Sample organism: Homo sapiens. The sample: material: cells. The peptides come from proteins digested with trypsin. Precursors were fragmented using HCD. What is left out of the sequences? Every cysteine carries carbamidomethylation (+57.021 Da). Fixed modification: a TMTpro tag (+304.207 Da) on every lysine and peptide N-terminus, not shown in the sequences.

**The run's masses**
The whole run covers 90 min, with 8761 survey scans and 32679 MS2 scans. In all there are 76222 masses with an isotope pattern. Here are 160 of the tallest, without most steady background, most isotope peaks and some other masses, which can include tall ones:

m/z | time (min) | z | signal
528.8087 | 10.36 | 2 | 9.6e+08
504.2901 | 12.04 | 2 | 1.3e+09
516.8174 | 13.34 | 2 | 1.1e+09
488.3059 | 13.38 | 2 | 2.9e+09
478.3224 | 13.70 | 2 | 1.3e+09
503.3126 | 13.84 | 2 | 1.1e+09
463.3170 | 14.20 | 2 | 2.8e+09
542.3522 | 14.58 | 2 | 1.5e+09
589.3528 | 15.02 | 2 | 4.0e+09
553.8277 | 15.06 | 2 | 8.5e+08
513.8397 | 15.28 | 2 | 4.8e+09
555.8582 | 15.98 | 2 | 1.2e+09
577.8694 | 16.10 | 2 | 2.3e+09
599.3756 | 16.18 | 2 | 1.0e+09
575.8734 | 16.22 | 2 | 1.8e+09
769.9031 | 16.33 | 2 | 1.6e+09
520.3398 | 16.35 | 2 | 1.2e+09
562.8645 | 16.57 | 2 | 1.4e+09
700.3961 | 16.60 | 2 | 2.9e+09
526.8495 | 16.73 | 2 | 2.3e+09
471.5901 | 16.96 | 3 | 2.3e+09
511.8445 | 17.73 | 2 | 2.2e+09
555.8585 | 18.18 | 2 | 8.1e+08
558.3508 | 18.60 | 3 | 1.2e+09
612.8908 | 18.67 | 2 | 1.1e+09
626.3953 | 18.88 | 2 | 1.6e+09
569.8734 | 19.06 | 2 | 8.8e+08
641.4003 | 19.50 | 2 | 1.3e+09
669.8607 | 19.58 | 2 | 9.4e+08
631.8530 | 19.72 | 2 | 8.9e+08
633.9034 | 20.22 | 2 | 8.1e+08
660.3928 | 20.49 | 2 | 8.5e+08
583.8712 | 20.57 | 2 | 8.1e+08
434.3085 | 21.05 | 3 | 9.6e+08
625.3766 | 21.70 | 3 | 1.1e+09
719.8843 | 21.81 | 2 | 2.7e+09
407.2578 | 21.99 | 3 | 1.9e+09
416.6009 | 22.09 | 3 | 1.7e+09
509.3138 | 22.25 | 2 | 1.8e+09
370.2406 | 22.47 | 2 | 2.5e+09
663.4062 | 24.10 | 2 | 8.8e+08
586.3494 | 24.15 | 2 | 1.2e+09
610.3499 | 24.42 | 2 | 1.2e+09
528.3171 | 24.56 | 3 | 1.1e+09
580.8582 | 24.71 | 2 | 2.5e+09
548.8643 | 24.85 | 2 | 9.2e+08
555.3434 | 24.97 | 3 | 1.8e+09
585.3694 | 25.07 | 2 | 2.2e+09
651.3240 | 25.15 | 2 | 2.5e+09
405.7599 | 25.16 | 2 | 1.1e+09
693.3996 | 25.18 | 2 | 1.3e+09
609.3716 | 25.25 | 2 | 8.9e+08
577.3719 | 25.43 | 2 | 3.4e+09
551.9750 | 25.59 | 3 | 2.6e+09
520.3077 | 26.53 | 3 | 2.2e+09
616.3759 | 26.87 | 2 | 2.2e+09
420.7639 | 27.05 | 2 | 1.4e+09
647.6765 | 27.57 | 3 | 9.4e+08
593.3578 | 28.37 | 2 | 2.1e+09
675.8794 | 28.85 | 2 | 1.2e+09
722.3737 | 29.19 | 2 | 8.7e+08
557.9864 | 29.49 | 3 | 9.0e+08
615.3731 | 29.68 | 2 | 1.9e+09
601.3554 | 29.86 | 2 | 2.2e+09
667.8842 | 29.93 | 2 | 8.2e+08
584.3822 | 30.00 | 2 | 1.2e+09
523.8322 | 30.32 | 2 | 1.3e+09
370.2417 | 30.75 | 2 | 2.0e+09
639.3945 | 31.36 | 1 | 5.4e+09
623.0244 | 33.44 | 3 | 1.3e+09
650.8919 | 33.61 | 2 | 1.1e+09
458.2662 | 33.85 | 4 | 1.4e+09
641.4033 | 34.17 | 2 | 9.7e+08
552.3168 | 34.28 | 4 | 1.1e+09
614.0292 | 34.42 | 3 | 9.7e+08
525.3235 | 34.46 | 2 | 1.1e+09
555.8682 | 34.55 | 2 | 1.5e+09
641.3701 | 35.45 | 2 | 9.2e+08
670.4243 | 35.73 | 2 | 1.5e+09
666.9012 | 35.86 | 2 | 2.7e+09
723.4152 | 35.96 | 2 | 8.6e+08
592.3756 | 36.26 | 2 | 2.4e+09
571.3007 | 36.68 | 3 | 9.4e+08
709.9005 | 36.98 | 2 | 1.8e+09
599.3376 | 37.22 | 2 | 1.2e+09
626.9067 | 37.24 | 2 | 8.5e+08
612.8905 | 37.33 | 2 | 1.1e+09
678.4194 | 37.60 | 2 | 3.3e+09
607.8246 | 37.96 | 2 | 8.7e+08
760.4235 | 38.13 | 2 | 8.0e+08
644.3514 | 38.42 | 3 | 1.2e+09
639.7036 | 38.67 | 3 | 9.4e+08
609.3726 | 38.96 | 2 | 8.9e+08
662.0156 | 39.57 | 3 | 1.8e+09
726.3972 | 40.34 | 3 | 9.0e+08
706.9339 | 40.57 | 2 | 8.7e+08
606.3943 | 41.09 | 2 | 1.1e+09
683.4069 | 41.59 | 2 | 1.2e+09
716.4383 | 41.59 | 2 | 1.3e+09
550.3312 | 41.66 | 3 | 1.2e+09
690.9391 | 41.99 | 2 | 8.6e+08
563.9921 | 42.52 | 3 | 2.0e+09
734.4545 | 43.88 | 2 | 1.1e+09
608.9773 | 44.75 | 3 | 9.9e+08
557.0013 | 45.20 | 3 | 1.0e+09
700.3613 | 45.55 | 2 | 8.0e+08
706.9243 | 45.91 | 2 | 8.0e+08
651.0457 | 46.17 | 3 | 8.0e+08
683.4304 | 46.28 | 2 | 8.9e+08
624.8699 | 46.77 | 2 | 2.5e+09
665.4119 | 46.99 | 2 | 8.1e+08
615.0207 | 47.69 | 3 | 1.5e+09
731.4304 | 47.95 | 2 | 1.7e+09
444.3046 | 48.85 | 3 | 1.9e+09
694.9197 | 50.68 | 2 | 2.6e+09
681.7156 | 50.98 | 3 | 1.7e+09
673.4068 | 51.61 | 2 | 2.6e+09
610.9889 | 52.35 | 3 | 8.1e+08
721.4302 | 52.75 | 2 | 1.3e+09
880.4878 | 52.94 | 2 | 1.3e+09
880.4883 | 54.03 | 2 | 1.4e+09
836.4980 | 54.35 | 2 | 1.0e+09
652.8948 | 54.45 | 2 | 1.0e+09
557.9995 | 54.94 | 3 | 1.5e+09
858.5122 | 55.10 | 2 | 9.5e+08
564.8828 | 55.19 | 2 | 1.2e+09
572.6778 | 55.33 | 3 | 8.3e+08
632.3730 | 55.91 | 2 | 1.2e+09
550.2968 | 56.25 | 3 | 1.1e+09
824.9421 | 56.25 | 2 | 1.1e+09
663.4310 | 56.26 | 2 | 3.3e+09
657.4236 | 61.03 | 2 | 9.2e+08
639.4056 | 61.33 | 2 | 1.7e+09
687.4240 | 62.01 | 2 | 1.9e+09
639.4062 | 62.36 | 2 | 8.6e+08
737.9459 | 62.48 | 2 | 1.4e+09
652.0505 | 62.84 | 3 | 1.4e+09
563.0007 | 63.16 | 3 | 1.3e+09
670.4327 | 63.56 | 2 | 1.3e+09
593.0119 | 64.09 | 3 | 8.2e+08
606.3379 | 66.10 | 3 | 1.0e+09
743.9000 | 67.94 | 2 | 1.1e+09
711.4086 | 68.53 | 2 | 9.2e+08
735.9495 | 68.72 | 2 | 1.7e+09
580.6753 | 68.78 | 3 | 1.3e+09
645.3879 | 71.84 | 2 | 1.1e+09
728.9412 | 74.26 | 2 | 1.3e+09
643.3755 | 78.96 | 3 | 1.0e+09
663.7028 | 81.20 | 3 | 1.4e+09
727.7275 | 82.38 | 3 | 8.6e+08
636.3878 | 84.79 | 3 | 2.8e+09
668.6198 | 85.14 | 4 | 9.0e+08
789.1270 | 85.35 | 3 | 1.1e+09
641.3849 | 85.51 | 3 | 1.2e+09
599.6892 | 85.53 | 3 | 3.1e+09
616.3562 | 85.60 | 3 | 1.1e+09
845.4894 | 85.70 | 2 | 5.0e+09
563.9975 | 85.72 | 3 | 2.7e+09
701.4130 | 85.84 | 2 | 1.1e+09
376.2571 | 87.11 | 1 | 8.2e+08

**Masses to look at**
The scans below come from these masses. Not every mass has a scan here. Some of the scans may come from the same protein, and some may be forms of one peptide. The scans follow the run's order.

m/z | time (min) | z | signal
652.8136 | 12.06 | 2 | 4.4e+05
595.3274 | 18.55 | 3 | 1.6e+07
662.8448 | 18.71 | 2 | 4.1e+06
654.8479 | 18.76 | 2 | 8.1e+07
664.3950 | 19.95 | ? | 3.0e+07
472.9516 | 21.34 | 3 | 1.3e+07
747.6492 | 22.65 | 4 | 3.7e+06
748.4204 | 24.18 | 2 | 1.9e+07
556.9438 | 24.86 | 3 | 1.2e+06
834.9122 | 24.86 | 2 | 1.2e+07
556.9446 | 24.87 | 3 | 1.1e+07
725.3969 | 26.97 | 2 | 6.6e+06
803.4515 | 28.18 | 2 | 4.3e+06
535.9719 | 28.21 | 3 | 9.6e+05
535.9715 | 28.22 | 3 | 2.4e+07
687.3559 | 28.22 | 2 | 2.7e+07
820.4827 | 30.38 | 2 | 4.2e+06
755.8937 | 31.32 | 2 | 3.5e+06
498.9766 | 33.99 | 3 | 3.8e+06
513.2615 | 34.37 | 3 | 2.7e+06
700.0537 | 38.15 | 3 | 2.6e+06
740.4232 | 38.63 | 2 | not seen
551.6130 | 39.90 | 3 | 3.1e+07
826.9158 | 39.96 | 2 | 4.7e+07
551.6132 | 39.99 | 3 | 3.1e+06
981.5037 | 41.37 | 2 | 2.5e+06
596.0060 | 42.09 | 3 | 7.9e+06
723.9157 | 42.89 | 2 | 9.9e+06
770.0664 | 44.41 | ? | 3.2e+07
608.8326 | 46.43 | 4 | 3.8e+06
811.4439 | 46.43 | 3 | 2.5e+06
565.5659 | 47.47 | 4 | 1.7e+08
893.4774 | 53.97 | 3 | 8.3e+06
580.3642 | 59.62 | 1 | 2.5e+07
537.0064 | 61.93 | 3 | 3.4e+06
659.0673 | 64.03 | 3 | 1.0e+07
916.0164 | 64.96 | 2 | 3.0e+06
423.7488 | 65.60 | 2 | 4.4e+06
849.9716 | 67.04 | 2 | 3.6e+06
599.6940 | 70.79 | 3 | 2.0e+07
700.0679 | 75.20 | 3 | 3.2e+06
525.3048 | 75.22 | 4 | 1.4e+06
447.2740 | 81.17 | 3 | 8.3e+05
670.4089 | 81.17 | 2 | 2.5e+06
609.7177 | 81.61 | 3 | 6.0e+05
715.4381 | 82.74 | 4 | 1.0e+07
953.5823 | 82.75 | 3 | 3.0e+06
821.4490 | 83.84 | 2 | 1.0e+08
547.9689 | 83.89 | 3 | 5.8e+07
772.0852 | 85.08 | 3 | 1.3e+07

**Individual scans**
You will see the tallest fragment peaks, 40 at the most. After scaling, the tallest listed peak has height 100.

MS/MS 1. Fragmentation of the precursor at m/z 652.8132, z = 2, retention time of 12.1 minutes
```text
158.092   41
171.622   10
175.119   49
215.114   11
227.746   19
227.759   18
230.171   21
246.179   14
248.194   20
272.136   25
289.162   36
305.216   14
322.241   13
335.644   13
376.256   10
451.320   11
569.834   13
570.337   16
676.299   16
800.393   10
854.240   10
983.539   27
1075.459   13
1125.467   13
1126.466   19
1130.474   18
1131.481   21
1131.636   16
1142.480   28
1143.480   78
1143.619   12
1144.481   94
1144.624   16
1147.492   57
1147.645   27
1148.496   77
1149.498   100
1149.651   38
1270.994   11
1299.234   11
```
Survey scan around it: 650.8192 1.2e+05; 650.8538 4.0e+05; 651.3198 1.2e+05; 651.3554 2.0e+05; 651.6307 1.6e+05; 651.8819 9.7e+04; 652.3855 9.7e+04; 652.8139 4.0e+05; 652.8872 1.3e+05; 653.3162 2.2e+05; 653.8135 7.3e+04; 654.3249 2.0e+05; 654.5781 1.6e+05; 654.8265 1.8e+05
Marked peaks: nothing assigned
Candidate: unidentified

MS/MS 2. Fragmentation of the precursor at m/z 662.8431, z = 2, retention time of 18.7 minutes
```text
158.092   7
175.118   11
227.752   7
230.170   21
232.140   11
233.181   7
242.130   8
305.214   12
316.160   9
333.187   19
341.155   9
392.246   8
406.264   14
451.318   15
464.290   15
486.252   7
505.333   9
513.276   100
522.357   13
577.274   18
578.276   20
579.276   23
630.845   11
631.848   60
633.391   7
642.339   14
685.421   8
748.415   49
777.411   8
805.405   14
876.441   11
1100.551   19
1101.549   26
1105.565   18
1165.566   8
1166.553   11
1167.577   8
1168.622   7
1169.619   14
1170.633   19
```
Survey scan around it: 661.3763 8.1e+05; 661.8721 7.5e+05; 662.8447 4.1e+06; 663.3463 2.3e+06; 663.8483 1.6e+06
Marked peaks: y5-CH4SO (513.276), b4 (748.415), y3 (333.187), y5 (577.274), b1 (406.264), whole tag (305.214), p-CH4SO++ (630.845), y1 (175.118), y2 (232.140), y3-NH3 (316.160), b2 (505.333), b3 (633.391), y1-NH3 (158.092)
Candidate: TVQDPM[Oxidation]TGR, 90%

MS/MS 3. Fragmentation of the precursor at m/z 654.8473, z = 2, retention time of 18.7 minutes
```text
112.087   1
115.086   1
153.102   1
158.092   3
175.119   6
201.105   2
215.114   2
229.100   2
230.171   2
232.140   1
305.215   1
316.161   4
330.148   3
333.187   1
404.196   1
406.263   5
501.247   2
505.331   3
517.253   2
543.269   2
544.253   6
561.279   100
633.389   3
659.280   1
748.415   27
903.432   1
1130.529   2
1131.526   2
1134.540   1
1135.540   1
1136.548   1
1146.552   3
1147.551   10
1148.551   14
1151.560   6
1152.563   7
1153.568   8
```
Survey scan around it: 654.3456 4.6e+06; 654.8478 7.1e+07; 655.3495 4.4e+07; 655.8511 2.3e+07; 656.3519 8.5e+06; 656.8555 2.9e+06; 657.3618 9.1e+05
Against scan 2, the neutral mass is about 15.99 Da lighter. The peaks in common include that scan's b1, b2, b3, b4, y1, y2 and y3. Shifted by that mass: scan 2's y5 to 561.279.
Marked peaks: y5 (561.279), b4 (748.415), y1 (175.119), y5-NH3 (544.253), b1 (406.263), y3-NH3 (316.161), b3 (633.389), b2 (505.331), y1-NH3 (158.092), y6-NH3++ (330.148), internal-PM (229.100), y5-H2O (543.269), internal-PM-CO (201.105), y2-NH3 (215.114), y8 (903.432), R-NH3 immonium (112.087), whole tag (305.215), y6-NH3 (659.280), y3 (333.187), y2 (232.140)
Candidate: TVQDPMTGR, 99%

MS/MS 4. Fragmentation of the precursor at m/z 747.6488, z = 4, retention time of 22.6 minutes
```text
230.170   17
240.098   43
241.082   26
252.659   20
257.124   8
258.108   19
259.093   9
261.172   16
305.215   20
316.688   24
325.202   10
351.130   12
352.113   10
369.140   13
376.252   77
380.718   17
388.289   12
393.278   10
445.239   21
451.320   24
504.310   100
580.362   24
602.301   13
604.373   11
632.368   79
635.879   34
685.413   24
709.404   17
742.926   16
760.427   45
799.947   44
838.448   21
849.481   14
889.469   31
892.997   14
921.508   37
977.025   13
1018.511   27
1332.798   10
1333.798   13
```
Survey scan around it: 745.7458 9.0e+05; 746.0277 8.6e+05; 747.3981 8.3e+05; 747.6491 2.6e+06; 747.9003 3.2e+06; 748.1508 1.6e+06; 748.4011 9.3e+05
Marked peaks: b2 (504.310), b3 (632.368), b1 (376.252), b4 (760.427), y8++ (799.947), internal-QE-H2O (240.098), y11++ (921.508), y5++ (635.879), b5 (889.469), b6 (1018.511), internal-EE-H2O (241.082), y1 (451.320), y2 (580.362), y6++ (685.413), y4 (838.448), whole tag (305.215), internal-QE (258.108), y3 (709.404), y7++ (742.926), y10++ (892.997), y9++ (849.481), y12-NH3++ (977.025), a3 (604.373), internal-EE (259.093), internal-QQ (257.124)
Candidate: AQQQEEQGSVNDVKEEEK, 99%

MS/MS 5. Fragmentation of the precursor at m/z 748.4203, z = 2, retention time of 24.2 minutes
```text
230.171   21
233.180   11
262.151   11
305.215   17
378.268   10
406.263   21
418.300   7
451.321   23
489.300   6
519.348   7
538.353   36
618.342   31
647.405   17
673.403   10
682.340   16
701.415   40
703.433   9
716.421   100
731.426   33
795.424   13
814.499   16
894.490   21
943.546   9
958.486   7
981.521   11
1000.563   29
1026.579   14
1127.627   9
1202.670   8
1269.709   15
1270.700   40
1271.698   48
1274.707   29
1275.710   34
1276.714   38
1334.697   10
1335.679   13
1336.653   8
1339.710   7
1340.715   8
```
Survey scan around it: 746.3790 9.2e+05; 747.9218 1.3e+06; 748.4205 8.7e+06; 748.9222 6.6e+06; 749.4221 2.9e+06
Marked peaks: p-CH4SO++ (716.421), y3 (701.415), y2 (538.353), b4-CH4SO (731.426), b3-CH4SO (618.342), y1 (451.321), b1 (406.263), b5-CH4SO (894.490), whole tag (305.215), y4 (814.499), b3 (682.340), y6-CH4SO (1026.579), b4 (795.424), b6-CH4SO (981.521), a1 (378.268), y5 (943.546), b5 (958.486), b2-CH4SO (489.300)
Candidate: TM[Oxidation]EIYSK, 99%

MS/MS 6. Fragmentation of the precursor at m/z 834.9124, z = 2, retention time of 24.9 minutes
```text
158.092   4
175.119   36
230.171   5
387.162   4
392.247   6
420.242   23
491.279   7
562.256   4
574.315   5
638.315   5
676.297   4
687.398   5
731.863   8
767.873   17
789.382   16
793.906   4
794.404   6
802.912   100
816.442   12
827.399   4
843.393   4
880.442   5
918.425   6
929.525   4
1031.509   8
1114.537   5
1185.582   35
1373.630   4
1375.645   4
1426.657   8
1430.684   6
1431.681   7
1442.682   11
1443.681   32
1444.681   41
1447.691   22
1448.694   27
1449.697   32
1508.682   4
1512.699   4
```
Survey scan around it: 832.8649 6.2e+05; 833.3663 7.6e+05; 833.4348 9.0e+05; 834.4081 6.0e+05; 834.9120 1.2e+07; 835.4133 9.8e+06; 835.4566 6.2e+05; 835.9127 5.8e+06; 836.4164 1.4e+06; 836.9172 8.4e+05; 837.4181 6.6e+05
Marked peaks: p-CH4SO++ (802.912), y1 (175.119), y11-CH4SO (1185.582), b1 (420.242), y7 (789.382), b5-CH4SO (816.442), y9 (1031.509), b2 (491.279), a1 (392.247), y8 (918.425), b3-CH4SO (574.315), b5 (880.442), b3 (638.315), b4-CH4SO (687.398), y6 (676.297), y3-NH3 (387.162), y5 (562.256), b6-CH4SO (929.525), y1-NH3 (158.092)
Candidate: DAM[Oxidation]LELNASNDR, 99%

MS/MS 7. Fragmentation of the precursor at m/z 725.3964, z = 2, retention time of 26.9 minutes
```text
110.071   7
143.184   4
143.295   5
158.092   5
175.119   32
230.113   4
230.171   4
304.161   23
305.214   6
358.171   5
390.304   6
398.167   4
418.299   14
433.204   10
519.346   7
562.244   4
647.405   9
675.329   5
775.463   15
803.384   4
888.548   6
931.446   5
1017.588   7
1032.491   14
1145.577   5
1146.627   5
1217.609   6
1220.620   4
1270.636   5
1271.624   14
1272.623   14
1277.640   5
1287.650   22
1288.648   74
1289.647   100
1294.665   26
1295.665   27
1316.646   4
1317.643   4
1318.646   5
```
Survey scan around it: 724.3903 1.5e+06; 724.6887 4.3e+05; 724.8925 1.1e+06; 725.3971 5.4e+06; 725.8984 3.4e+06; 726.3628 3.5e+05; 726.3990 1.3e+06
Marked peaks: y1 (175.119), y2 (304.161), b4 (775.463), y8 (1032.491), b1 (418.299), y3 (433.204), b3 (647.405), b2 (519.346), b6 (1017.588), a1 (390.304), whole tag (305.214), b5 (888.548), y5 (675.329), y7 (931.446), b7 (1146.627), internal-TQQ (358.171), y1-NH3 (158.092), y6 (803.384), y4 (562.244)
Candidate: LTQQLEEER, 99%

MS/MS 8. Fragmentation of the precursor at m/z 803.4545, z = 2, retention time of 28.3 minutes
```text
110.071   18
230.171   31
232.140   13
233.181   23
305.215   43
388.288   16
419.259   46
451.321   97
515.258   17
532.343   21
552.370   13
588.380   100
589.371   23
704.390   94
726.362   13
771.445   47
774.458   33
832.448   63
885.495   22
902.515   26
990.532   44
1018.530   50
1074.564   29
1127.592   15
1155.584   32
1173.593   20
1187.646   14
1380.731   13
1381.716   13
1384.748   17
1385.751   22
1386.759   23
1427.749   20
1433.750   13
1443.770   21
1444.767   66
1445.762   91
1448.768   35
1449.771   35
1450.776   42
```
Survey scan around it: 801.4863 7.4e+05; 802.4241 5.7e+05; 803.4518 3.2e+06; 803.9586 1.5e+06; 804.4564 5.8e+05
Marked peaks: y2 (588.380), y1 (451.321), b4 (704.390), b5 (832.448), b6 (1018.530), b1 (419.259), a6 (990.532), whole tag (305.215), y3 (774.458), b7 (1155.584), y6 (1074.564), y4 (902.515), b3 (589.371), y4-NH3 (885.495), b2 (532.343), H immonium (110.071), a7 (1127.592), y7 (1187.646)
Candidate: NLGDQWHK, 99%

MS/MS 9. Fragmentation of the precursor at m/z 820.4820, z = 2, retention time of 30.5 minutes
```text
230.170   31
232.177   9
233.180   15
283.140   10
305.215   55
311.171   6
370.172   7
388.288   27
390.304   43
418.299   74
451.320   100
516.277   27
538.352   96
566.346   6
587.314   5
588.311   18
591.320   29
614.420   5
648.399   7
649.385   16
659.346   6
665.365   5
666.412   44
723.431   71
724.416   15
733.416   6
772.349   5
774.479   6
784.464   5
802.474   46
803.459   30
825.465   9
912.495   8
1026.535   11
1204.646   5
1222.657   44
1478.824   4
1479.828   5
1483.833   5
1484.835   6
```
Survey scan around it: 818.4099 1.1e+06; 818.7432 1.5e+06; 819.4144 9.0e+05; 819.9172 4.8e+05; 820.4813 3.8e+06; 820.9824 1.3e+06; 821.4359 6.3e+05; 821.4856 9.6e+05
Marked peaks: y1 (451.320), b1 (418.299), whole tag (305.215), y9 (1222.657), a1 (390.304), y3-H2O (649.385), y4 (724.416), y7 (1026.535), y5 (825.465), y6 (912.495), y2 (566.346), internal-PVN (311.171), y9-H2O (1204.646), b3 (614.420)
Candidate: IPVNSTGTDK, 99%

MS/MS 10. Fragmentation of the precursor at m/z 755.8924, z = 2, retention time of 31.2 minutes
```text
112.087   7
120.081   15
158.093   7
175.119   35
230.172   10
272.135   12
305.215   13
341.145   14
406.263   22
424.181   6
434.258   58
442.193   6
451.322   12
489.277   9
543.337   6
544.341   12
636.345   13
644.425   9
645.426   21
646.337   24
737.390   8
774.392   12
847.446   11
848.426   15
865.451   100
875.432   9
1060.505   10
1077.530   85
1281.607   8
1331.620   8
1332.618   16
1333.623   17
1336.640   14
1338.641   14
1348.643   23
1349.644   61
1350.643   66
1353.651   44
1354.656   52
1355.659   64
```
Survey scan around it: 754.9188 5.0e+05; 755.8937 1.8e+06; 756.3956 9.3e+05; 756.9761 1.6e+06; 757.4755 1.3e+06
Marked peaks: y7 (865.451), y9 (1077.530), b1 (434.258), y1 (175.119), b3 (646.337), a1 (406.263), y7-NH3 (848.426), F immonium (120.081), internal-PDQ (341.145), whole tag (305.215), y5 (636.345), y2-NH3 (272.135), b4 (774.392), y7-H2O (847.446), y9-NH3 (1060.505), y4 (489.277), b5 (875.432), y6 (737.390), R-NH3 immonium (112.087), y1-NH3 (158.093), internal-PDQT (442.193)
Candidate: EPDQTFSLNR, 99%

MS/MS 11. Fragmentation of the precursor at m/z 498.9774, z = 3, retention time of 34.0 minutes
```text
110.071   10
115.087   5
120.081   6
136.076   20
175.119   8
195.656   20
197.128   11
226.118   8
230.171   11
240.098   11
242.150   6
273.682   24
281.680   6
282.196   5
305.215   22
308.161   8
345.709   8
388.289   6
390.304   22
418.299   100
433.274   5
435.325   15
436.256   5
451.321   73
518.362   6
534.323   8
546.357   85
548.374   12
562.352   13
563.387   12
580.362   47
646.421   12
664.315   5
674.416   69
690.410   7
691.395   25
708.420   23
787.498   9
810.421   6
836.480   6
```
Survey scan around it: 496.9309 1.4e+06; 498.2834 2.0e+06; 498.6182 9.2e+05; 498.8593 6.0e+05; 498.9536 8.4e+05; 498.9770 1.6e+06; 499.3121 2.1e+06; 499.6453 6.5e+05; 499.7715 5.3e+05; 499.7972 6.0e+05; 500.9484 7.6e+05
Marked peaks: b1 (418.299), b2 (546.357), y1 (451.321), b3 (674.416), y2 (580.362), y3-NH3 (691.395), y3 (708.420), whole tag (305.215), a1 (390.304), y2-H2O (562.352), a3 (646.421), b4 (787.498), y3-H2O++ (345.709), y3-H2O (690.410), y2-H2O++ (281.680), a2 (518.362), internal-QL (242.150)
Candidate: IQQLQEK, 60%; LQQIQEK, 40%
These differ only by I and L, which have the same mass.

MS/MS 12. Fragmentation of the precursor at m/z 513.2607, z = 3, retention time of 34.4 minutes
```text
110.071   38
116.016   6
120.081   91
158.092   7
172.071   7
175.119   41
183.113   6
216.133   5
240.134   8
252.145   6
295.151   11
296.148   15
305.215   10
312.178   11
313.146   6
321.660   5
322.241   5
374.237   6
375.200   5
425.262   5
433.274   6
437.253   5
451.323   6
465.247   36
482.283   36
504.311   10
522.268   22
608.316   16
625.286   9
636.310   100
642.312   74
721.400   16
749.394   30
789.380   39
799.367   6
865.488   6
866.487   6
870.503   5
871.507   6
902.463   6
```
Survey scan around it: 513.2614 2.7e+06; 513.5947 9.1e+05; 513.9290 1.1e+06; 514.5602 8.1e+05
Marked peaks: b3 (636.310), F immonium (120.081), y5 (642.312), y1 (175.119), y6 (789.380), H immonium (110.071), y4 (482.283), b1 (465.247), b4 (749.394), b2 (522.268), a3 (608.316), a4 (721.400), y2 (312.178), y2-NH3 (295.151), whole tag (305.215), y5-NH3 (625.286), internal-GN (172.071), y1-NH3 (158.092), y5-NH3++ (313.146), y7 (902.463), y5++ (321.660), internal-NLF (375.200), a1 (437.253), y3 (425.262)
Candidate: CGNLFCGLHR, 99%

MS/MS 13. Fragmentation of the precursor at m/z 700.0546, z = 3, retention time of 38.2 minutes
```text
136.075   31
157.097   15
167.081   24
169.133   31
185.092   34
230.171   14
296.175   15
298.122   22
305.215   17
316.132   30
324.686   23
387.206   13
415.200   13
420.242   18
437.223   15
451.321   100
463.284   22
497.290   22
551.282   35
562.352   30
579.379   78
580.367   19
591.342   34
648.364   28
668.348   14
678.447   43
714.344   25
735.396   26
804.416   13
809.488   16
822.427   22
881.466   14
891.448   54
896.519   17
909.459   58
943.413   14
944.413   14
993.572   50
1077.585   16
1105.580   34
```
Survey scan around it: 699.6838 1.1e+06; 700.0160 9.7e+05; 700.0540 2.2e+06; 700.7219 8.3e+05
Marked peaks: y1 (451.321), y2 (579.379), b7 (909.459), b7-H2O (891.448), y6 (993.572), y3 (678.447), internal-SP (185.092), b9 (1105.580), b3 (591.342), y2-NH3 (562.352), internal-PSM (316.132), b4 (648.364), b5 (735.396), internal-SP-H2O (167.081), b6 (822.427), internal-PSM-H2O (298.122), b2 (463.284), y6++ (497.290), y5 (896.519), whole tag (305.215), a9 (1077.585), y4 (809.488), internal-SP-CO (157.097), a7 (881.466), internal-VPSM (415.200), b6-H2O (804.416)
Candidate: SAQGSSSPVPSMVQK, 99%

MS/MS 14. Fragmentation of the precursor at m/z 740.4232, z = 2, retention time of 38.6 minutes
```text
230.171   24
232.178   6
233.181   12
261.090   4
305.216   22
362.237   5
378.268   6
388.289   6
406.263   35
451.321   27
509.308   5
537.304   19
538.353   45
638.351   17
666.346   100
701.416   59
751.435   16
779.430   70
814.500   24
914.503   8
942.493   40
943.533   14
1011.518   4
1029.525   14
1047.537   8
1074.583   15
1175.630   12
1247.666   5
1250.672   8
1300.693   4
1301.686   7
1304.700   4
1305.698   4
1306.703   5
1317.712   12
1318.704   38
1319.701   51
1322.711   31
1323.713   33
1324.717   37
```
Compared with scan 5, the neutral mass is about 15.99 Da lighter. Recurring here: that scan's b1, y1, y2, y3 and y4. Moved by the same mass: that scan's b3 to 666.346, b4 to 779.430, b5 to 942.493.
Marked peaks: b3 (666.346), b4 (779.430), y3 (701.416), y2 (538.353), b5 (942.493), b1 (406.263), y1 (451.321), y4 (814.500), whole tag (305.216), b2 (537.304), a3 (638.351), a4 (751.435), y6 (1074.583), b6 (1029.525), a5 (914.503), a1 (378.268), a2 (509.308), b6-H2O (1011.518), internal-ME (261.090)
Candidate: TMEIYSK, 99%

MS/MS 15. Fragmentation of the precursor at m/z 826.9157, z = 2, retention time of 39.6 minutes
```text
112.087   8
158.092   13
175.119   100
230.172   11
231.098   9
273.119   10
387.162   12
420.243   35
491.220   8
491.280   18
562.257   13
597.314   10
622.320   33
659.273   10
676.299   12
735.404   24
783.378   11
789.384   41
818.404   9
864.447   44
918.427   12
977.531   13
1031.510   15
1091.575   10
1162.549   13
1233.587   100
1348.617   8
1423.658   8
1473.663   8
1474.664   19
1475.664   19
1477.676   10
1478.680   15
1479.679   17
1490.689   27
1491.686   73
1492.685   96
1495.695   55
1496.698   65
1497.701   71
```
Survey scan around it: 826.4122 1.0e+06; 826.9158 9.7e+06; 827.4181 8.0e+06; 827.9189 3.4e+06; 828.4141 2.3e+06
Compared with scan 6, this peptide measures about 15.99 Da lighter. Recurring here: that scan's b1, b2, y1, y5, y6, y7, y8 and y9. Shifted by that mass: that scan's b3 to 622.320, b5 to 864.447.
Marked peaks: y1 (175.119), y11 (1233.587), b5 (864.447), y7 (789.384), b1 (420.243), b3 (622.320), b4 (735.404), b2 (491.280), y9 (1031.510), y1-NH3 (158.092), y10 (1162.549), b6 (977.531), y5 (562.257), y8 (918.427), y3-NH3 (387.162), y6 (676.299), y6-NH3 (659.273), b7 (1091.575), y2-NH3 (273.119), p-NH3++ (818.404), y4 (491.220), R-NH3 immonium (112.087)
Candidate: DAMLELNASNDR, 99%

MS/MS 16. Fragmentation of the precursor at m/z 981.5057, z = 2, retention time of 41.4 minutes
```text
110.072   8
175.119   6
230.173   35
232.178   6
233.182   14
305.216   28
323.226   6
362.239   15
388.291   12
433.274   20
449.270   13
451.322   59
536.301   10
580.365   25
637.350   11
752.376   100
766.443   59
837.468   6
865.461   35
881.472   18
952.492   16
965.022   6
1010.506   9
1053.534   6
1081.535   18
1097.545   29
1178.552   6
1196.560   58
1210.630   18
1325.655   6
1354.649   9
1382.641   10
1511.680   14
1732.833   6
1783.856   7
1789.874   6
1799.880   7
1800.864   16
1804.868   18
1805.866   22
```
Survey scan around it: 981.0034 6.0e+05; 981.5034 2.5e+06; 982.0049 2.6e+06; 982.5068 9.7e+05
Marked peaks: b5 (752.376), y1 (451.322), y3 (766.443), b9 (1196.560), b6 (865.461), y6 (1097.545), whole tag (305.216), y2 (580.365), y7 (1210.630), b8 (1081.535), y4 (881.472), b7 (952.492), b1 (362.239), b11 (1511.680), b2 (449.270), b4 (637.350), b10 (1382.641), b3 (536.301), y5 (1010.506), a10 (1354.649), y8 (1325.655), b9-H2O (1178.552), a8 (1053.534), a6 (837.468)
Candidate: GSSTDISEDWEK, 99%

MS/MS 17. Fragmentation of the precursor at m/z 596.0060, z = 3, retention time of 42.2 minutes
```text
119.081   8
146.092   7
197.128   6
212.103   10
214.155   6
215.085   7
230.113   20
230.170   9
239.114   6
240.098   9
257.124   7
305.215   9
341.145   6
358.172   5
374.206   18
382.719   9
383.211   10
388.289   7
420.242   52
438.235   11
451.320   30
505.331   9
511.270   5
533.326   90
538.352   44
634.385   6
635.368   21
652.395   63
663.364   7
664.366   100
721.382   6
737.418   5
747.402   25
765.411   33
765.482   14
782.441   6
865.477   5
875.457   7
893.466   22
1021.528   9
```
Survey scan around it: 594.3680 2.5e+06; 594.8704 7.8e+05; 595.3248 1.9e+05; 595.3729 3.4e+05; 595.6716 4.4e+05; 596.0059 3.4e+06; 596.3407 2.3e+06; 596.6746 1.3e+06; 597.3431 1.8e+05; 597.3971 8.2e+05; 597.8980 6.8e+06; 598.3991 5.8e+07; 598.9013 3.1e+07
Marked peaks: b3 (664.366), b2 (533.326), y3 (652.395), b1 (420.242), y2 (538.352), b4 (765.411), y1 (451.320), b4-H2O (747.402), b5 (893.466), y3-NH3 (635.368), internal-TQ (230.113), y4 (765.482), internal-TQ-H2O (212.103), a2 (505.331), b6 (1021.528), whole tag (305.215), internal-QQ (257.124), b5-H2O (875.457), y3-H2O (634.385), internal-TQQ (358.172), a4 (737.418), a5 (865.477)
Candidate: DIMTQQLNSK, 99%

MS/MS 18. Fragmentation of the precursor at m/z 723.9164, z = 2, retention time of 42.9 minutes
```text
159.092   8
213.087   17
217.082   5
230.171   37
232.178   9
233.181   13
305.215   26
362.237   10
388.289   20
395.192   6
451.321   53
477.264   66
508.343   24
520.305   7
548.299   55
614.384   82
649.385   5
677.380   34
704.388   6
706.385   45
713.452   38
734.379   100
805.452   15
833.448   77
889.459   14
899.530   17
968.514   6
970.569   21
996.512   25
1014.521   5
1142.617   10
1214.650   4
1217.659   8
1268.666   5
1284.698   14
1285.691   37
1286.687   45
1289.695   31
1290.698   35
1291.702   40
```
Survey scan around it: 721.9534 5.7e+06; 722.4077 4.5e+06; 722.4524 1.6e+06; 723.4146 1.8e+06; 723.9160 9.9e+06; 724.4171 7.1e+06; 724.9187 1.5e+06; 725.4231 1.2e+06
Marked peaks: b4 (734.379), y2 (614.384), b5 (833.448), b2 (477.264), b3 (548.299), y1 (451.321), a4 (706.385), y3 (713.452), whole tag (305.215), b6 (996.512), y5 (970.569), y4 (899.530), a5 (805.452), b1 (362.237), W immonium (159.092), a3 (520.305), a6 (968.514)
Candidate: GDAWVYK, 99%

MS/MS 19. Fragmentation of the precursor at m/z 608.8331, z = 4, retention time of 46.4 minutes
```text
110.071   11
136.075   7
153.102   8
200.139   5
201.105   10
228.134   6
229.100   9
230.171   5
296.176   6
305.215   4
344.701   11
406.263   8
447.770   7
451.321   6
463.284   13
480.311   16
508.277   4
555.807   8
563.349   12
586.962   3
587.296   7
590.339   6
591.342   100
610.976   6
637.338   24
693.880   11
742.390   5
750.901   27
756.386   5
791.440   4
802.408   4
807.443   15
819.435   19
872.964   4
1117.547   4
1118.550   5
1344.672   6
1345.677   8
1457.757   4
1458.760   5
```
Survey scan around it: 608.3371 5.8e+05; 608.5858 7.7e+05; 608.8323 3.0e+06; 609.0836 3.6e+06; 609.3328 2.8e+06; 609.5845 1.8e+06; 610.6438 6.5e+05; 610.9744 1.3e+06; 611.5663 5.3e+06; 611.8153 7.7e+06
Marked peaks: b3 (591.342), y10++ (750.901), y8++ (637.338), b5 (819.435), y11++ (807.443), b2 (463.284), a3 (563.349), y9++ (693.880), internal-PM-CO (201.105), internal-PM (229.100), b1 (406.263), y7++ (555.807), y5++ (447.770), Y immonium (136.075), internal-IN (228.134), y1 (451.321), internal-IN-CO (200.139), y10-NH3++ (742.390), b5-NH3 (802.408), whole tag (305.215), y12++ (872.964), a5 (791.440)
Candidate: TGQPMINLYTDRETGK, 99%

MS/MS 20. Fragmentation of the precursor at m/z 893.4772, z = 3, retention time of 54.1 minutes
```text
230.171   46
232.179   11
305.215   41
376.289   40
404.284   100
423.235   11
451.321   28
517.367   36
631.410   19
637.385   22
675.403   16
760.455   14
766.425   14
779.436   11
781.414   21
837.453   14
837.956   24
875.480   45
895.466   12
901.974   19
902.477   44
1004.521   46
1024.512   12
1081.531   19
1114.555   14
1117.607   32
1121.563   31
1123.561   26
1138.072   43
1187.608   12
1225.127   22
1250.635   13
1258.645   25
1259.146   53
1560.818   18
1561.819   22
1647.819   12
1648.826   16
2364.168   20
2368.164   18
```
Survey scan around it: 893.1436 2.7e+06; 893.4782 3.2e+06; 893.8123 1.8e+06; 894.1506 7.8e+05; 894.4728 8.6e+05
Marked peaks: b1 (404.284), b6 (1004.521), b5 (875.480), y13++ M+1 (902.477), whole tag (305.215), a1 (376.289), b2 (517.367), b7 (1117.607), y7 (1121.563), y1 (451.321), y12++ M+1 (837.956), y11 M+1 (1561.819), y3 (637.385), b3 (631.410), y13++ (901.974), y11 (1560.818), y12++ (837.453), b4 (760.455), y4 (766.425), y5 (895.466), y6 (1024.512)
Candidate: VLNEDELPSVRPEEEGEK with an M+1 precursor, 35%; another sequence or form, 65%

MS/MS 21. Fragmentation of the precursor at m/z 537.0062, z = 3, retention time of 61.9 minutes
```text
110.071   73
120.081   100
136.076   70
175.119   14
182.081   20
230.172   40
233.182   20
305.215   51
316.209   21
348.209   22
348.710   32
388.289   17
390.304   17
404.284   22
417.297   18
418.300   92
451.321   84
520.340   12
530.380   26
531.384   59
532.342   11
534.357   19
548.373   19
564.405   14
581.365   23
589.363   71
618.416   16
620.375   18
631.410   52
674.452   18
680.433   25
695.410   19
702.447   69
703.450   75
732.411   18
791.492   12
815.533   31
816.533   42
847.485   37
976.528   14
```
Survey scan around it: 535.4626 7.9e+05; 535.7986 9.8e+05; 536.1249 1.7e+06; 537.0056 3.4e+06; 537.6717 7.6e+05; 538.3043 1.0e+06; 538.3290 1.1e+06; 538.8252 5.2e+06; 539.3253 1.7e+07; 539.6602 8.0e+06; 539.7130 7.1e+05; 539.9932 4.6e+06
Marked peaks: y1 (451.321), b3 (589.363), b4 (702.447), y3-CH4SO (631.410), whole tag (305.215), b5 (815.533), y3++ (348.209), b1 (404.284), y3-CH4SO++ (316.209), y2-CH4SO (534.357), y3 (695.410), a4 (674.452), b2 (532.342)
Candidate: VQGLLVPM[Oxidation]K, 99%

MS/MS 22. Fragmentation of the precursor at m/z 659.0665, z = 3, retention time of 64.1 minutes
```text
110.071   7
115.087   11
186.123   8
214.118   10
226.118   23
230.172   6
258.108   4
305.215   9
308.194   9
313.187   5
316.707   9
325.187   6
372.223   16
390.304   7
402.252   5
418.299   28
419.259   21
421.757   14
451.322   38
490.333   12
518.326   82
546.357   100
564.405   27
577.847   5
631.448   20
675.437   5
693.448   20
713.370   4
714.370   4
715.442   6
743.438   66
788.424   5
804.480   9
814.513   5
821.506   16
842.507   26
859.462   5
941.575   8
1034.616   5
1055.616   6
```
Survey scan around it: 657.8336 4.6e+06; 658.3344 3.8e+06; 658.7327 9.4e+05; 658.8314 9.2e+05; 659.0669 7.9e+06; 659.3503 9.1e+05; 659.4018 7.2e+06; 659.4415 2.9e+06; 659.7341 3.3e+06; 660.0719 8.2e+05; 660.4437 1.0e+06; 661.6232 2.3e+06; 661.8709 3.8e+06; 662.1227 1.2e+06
Marked peaks: b2 (518.326), b4 (743.438), y1 (451.322), y2 (564.405), b5 (842.507), internal-PQ (226.118), b1 (419.259), y3 (693.448), y4 (821.506), a2 (490.333), internal-VN (214.118), y4-NH3 (804.480), whole tag (305.215), internal-VN-CO (186.123), b6 (941.575), b7 (1055.616), internal-VPQ (325.187), a4 (715.442), a5 (814.513), y6 (1034.616), y4-H2O++ (402.252), internal-VVN (313.187), y3-H2O (675.437), internal-QE (258.108)
Candidate: NVPQVVNVQELK, 99%

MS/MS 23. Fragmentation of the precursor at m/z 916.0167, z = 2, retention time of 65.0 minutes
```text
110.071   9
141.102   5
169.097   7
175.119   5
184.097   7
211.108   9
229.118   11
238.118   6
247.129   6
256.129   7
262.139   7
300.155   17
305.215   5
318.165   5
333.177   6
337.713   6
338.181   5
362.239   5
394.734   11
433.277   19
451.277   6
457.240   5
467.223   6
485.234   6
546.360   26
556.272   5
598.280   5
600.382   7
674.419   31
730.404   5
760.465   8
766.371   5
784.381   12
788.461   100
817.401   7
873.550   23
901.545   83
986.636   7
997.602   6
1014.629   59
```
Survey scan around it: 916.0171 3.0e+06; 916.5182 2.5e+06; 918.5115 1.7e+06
Marked peaks: nothing assigned
Candidate: unassigned

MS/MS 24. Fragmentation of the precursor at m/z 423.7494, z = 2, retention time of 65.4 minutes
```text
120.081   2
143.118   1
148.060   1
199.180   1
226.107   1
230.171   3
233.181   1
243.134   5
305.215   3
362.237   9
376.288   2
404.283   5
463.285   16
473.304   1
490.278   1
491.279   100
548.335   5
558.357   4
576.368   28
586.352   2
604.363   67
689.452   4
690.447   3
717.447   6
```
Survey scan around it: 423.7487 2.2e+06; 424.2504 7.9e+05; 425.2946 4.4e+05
Marked peaks: nothing assigned
Candidate: no peptide assigned

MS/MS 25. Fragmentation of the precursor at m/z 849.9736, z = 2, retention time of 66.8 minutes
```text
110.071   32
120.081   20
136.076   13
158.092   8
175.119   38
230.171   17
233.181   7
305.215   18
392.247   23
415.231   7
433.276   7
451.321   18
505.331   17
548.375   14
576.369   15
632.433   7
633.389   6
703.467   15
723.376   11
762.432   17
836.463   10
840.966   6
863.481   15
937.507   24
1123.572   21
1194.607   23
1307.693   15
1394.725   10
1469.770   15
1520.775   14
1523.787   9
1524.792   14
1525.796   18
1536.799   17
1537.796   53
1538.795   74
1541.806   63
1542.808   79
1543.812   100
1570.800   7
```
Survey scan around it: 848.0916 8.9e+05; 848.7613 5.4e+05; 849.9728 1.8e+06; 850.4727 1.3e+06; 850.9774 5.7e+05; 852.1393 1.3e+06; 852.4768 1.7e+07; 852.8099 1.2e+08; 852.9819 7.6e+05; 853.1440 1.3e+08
Marked peaks: y1 (175.119), y9 (937.507), y12 (1194.607), b1 (392.247), y11 (1123.572), F immonium (120.081), whole tag (305.215), b5 (762.432), b2 (505.331), b3 (576.369), y13 (1307.693), b6 (863.481), a3 (548.375), y7 (723.376), y8 (836.463), y1-NH3 (158.092), y4-NH3 (415.231), p-H2O++ (840.966), b4 (633.389)
Candidate: SLAGETLGSFSGLR, 99%

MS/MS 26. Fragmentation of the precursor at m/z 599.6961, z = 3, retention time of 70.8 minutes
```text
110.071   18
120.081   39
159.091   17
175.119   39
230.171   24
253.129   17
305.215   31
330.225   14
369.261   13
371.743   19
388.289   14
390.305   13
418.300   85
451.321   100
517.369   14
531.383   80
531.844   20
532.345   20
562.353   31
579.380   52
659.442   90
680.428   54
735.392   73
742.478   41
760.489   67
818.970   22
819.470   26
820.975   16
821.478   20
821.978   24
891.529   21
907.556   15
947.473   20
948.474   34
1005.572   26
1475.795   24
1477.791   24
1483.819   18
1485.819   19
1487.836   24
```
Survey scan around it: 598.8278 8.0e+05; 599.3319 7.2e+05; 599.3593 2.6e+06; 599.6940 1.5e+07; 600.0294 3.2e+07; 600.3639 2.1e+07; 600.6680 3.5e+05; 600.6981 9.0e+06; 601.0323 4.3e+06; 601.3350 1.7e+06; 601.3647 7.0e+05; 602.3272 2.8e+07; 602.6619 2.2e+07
Marked peaks: nothing assigned
Candidate: not identified

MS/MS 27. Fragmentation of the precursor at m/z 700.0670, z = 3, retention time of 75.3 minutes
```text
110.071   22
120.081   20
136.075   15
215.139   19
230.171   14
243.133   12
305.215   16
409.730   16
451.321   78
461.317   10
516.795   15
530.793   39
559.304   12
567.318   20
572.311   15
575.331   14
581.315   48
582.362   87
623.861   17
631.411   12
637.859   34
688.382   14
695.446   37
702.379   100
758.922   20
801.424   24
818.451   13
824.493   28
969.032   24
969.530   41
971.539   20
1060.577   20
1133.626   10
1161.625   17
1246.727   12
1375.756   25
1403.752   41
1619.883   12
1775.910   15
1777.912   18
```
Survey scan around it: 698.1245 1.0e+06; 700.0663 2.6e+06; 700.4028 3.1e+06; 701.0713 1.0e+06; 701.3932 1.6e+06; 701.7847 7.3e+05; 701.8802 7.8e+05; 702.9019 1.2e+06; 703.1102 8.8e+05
Marked peaks: b9++ (702.379), y2 (582.362), y1 (451.321), b7++ (581.315), b9 (1403.752), b6++ (530.793), y3 (695.446), b8++ (637.859), y4 (824.493), a9 (1375.756), b4-NH3 (801.424), b10++ (758.922), b6 (1060.577), internal-TL (215.139), b7 (1161.625), whole tag (305.215), b4++ (409.730), b7-H2O++ (572.311), b2-NH3 (575.331), b4 (818.451), internal-EL (243.133), y11-H2O (1619.883), a7 (1133.626), b1 (461.317)
Candidate: RMPELETLEIMK, 99%

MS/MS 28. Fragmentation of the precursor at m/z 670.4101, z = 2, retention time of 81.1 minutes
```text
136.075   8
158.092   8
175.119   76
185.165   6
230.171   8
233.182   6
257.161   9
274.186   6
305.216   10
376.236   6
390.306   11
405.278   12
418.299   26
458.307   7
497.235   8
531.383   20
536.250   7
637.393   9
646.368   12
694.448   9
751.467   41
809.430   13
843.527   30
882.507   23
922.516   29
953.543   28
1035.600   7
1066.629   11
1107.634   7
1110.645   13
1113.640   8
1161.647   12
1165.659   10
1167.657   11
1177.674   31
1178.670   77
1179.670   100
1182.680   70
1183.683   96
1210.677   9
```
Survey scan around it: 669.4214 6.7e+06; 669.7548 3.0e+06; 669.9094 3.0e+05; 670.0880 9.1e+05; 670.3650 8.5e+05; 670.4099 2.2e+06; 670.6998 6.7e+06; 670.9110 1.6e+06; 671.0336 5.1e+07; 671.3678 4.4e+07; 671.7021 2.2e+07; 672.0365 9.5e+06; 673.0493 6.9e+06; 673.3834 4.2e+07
Marked peaks: y1 (175.119), b4 (751.467), y8 (922.516), b6 (953.543), b1 (418.299), b5 (882.507), b2 (531.383), y7 (809.430), y6 (646.368), a1 (390.306), b7 (1066.629), whole tag (305.216), y2-NH3 (257.161), b3 (694.448), Y immonium (136.075), y1-NH3 (158.092), y4 (458.307), y2 (274.186)
Candidate: LLYGMALVR, 99%

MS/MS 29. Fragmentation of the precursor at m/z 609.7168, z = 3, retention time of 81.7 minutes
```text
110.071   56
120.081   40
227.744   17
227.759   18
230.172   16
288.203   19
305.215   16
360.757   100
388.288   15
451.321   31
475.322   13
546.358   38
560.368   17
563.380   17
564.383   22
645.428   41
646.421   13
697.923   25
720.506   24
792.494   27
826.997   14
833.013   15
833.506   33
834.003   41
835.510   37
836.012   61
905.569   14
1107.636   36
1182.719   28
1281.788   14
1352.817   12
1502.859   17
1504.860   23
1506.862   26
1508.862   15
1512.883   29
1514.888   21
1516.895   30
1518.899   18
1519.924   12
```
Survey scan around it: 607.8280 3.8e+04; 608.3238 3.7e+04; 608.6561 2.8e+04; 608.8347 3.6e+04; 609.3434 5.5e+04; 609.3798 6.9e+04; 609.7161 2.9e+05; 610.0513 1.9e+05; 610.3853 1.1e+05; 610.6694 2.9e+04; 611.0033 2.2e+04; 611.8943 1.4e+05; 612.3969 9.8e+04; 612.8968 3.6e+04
Marked peaks: nothing assigned
Candidate: none found

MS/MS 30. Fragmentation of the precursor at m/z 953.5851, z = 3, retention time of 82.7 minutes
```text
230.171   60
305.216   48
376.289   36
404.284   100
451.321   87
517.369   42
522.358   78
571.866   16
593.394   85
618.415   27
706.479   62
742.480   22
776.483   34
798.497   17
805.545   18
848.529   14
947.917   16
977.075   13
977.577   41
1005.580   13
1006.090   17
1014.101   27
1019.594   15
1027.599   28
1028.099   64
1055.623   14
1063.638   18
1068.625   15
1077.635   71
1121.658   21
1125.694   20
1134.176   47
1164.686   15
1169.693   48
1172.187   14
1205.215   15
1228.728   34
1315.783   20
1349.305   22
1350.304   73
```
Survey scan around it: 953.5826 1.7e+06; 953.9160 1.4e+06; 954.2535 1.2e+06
Marked peaks: b1 (404.284), y1 (451.321), y3 (593.394), y2 (522.358), b18++ M+1 (1028.099), y4 (706.479), whole tag (305.216), b2 (517.369), a1 (376.289), b5 (776.483), b18++ (1027.599), b3 (618.415), b8-NH3 (1125.694), y5 (805.545), b13++ (798.497), b8++ (571.866), p-NH3+++ (947.917), b19-NH3++ (1068.625), y9 (1164.686), b17++ (977.075)
Candidate: VLTGTPLRPGVSIVSGNTVLAAK, 99%

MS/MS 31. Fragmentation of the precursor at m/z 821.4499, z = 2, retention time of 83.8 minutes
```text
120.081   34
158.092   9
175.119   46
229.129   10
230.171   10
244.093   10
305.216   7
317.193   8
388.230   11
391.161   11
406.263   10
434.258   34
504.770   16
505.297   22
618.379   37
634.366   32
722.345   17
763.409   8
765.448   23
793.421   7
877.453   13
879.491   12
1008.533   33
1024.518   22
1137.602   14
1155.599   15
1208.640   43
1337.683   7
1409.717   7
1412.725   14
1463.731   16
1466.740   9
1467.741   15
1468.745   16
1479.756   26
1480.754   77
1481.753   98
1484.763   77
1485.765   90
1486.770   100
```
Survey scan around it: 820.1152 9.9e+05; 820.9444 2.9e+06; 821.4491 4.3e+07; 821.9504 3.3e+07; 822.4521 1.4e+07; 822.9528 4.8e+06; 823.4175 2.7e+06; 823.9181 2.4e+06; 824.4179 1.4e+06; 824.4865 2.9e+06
Marked peaks: y1 (175.119), y11 (1208.640), b3 (618.379), b1 (434.258), F immonium (120.081), b6 (1008.533), y6 (634.366), b4 (765.448), y9 (1024.518), b2 (505.297), b7 (1155.599), y10 (1137.602), y8 (877.453), b5 (879.491), internal-FNE (391.161), y4 (388.230), y2-NH3 (229.129), internal-NE (244.093), a1 (406.263), y1-NH3 (158.092), y7 (763.409), y3 (317.193), whole tag (305.216)
Candidate: EALFNEFVAAAR, 99%

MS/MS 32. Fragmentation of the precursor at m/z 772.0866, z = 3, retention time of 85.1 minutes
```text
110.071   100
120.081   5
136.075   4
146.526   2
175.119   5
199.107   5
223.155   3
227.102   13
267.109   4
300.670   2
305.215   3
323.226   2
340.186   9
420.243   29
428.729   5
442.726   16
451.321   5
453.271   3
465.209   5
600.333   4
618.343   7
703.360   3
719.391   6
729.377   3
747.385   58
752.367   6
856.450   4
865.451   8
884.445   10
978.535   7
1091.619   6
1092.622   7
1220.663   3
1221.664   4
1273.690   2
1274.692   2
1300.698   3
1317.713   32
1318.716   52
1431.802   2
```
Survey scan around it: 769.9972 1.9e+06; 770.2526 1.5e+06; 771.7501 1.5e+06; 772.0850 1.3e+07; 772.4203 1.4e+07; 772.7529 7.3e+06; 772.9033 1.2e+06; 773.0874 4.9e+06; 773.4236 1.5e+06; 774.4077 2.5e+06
Marked peaks: H immonium (110.071), b4 (747.385), y11 (1317.713), b1 (420.243), b5++ (442.726), internal-PE (227.102), b5 (884.445), internal-IPE (340.186), y7 (865.451), b3 (618.343), y8 (978.535), y9 M+1 (1092.622), y9 (1091.619), a4 (719.391), y6 (752.367), internal-PTEH (465.209), F immonium (120.081), y1 (175.119), internal-PT (199.107), internal-EH (267.109), a5 (856.450), b3-H2O (600.333), y10 M+1 (1221.664), y11-NH3 (1300.698), internal-IPEI (453.271), y10 (1220.663), b4-H2O (729.377), whole tag (305.215)
Candidate: DPTEHIPEIILNNFTTR, 99%

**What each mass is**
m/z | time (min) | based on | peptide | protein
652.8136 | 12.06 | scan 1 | unlabelled | -
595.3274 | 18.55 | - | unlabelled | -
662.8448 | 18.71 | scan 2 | TVQDPM[Oxidation]TGR | BOP1
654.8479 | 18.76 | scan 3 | TVQDPMTGR | BOP1
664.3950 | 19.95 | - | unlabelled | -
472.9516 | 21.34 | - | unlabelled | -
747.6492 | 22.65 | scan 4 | AQQQEEQGSVNDVKEEEK | LAS1L
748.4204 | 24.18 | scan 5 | TM[Oxidation]EIYSK | RFC2
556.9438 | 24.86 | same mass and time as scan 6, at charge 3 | DAM[Oxidation]LELNASNDR | RFC2
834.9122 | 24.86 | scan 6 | DAM[Oxidation]LELNASNDR | RFC2
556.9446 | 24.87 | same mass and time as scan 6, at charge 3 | DAM[Oxidation]LELNASNDR | RFC2
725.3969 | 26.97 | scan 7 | LTQQLEEER | SHTN1
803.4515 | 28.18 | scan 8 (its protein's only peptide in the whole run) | NLGDQWHK | RPIA (rests on one peptide)
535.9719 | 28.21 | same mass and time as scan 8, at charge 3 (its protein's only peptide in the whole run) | NLGDQWHK | RPIA (rests on one peptide)
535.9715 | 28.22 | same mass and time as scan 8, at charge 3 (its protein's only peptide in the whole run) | NLGDQWHK | RPIA (rests on one peptide)
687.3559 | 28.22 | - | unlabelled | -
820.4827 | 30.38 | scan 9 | IPVNSTGTDK | MELK
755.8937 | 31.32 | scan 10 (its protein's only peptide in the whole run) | EPDQTFSLNR | PITHD1 (rests on one peptide)
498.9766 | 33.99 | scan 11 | IQQLQEK (I or L uncertain) | CEP135 (or a close relative)
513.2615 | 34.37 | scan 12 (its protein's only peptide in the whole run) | CGNLFCGLHR | ZFAND5 (rests on one peptide)
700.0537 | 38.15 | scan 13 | SAQGSSSPVPSMVQK | NUP214
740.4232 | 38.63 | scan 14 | TMEIYSK | RFC2
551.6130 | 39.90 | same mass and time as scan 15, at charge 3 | DAMLELNASNDR | RFC2
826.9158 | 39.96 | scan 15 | DAMLELNASNDR | RFC2
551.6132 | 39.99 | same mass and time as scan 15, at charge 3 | DAMLELNASNDR | RFC2
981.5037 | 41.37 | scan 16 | GSSTDISEDWEK | BSDC1
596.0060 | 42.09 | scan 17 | DIMTQQLNSK | CEP135
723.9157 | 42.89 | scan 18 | GDAWVYK | MELK
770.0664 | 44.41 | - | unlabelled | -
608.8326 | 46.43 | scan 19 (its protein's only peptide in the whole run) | TGQPMINLYTDRETGK | FUS (rests on one peptide)
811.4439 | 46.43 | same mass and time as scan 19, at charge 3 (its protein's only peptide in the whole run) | TGQPMINLYTDRETGK | FUS (rests on one peptide)
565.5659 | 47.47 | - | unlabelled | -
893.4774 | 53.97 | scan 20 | VLNEDELPSVRPEEEGEK with an M+1 precursor (only a guess) | CHD8, if the peptide is right
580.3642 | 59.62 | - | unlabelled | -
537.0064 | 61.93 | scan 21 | VQGLLVPM[Oxidation]K | NUP214
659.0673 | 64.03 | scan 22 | NVPQVVNVQELK | NUP214
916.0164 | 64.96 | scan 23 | unlabelled | -
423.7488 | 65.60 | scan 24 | unlabelled | -
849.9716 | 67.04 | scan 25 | SLAGETLGSFSGLR | NUP214
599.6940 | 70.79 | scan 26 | unlabelled | -
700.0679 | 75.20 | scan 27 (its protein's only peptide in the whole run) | RMPELETLEIMK | PDPR (rests on one peptide)
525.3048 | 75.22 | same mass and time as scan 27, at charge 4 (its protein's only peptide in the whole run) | RMPELETLEIMK | PDPR (rests on one peptide)
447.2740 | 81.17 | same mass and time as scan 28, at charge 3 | LLYGMALVR | LAS1L
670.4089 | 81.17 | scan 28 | LLYGMALVR | LAS1L
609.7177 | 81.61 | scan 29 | unlabelled | -
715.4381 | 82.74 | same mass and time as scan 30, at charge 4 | VLTGTPLRPGVSIVSGNTVLAAK | CHD8
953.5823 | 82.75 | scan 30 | VLTGTPLRPGVSIVSGNTVLAAK | CHD8
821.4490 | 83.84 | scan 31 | EALFNEFVAAAR | TCERG1
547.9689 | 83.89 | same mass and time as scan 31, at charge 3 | EALFNEFVAAAR | TCERG1
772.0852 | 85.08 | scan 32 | DPTEHIPEIILNNFTTR | RPF1

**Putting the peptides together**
- Scans 4 and 28: 2 peptides of Ribosomal biogenesis protein LAS1L (LAS1L, Q9Y4W2). These scans cover residues 113-121 and 552-569 of its 734 residues.
- Scans 5, 6, 14 and 15: 2 peptides of Replication factor C subunit 2 (RFC2, P35250). These scans cover residues 100-111 and 157-163 of its 354 residues.
- Scans 9 and 18: 2 peptides of Maternal embryonic leucine zipper kinase (MELK, Q14680). These scans cover residues 482-491 and 633-639 of its 651 residues.
- Scans 11 and 17: 2 peptides of Centrosomal protein of 135 kDa (CEP135, Q66GS9). These scans cover residues 142-148 and 989-998 of its 1140 residues. 1 of the peptides could also come from a close relative.
- Scans 13, 21, 22 and 25: 4 peptides of Nuclear pore complex protein Nup214 (NUP214, P35658). These scans cover residues 84-92, 651-665, 1118-1129 and 1325-1338 of its 2090 residues.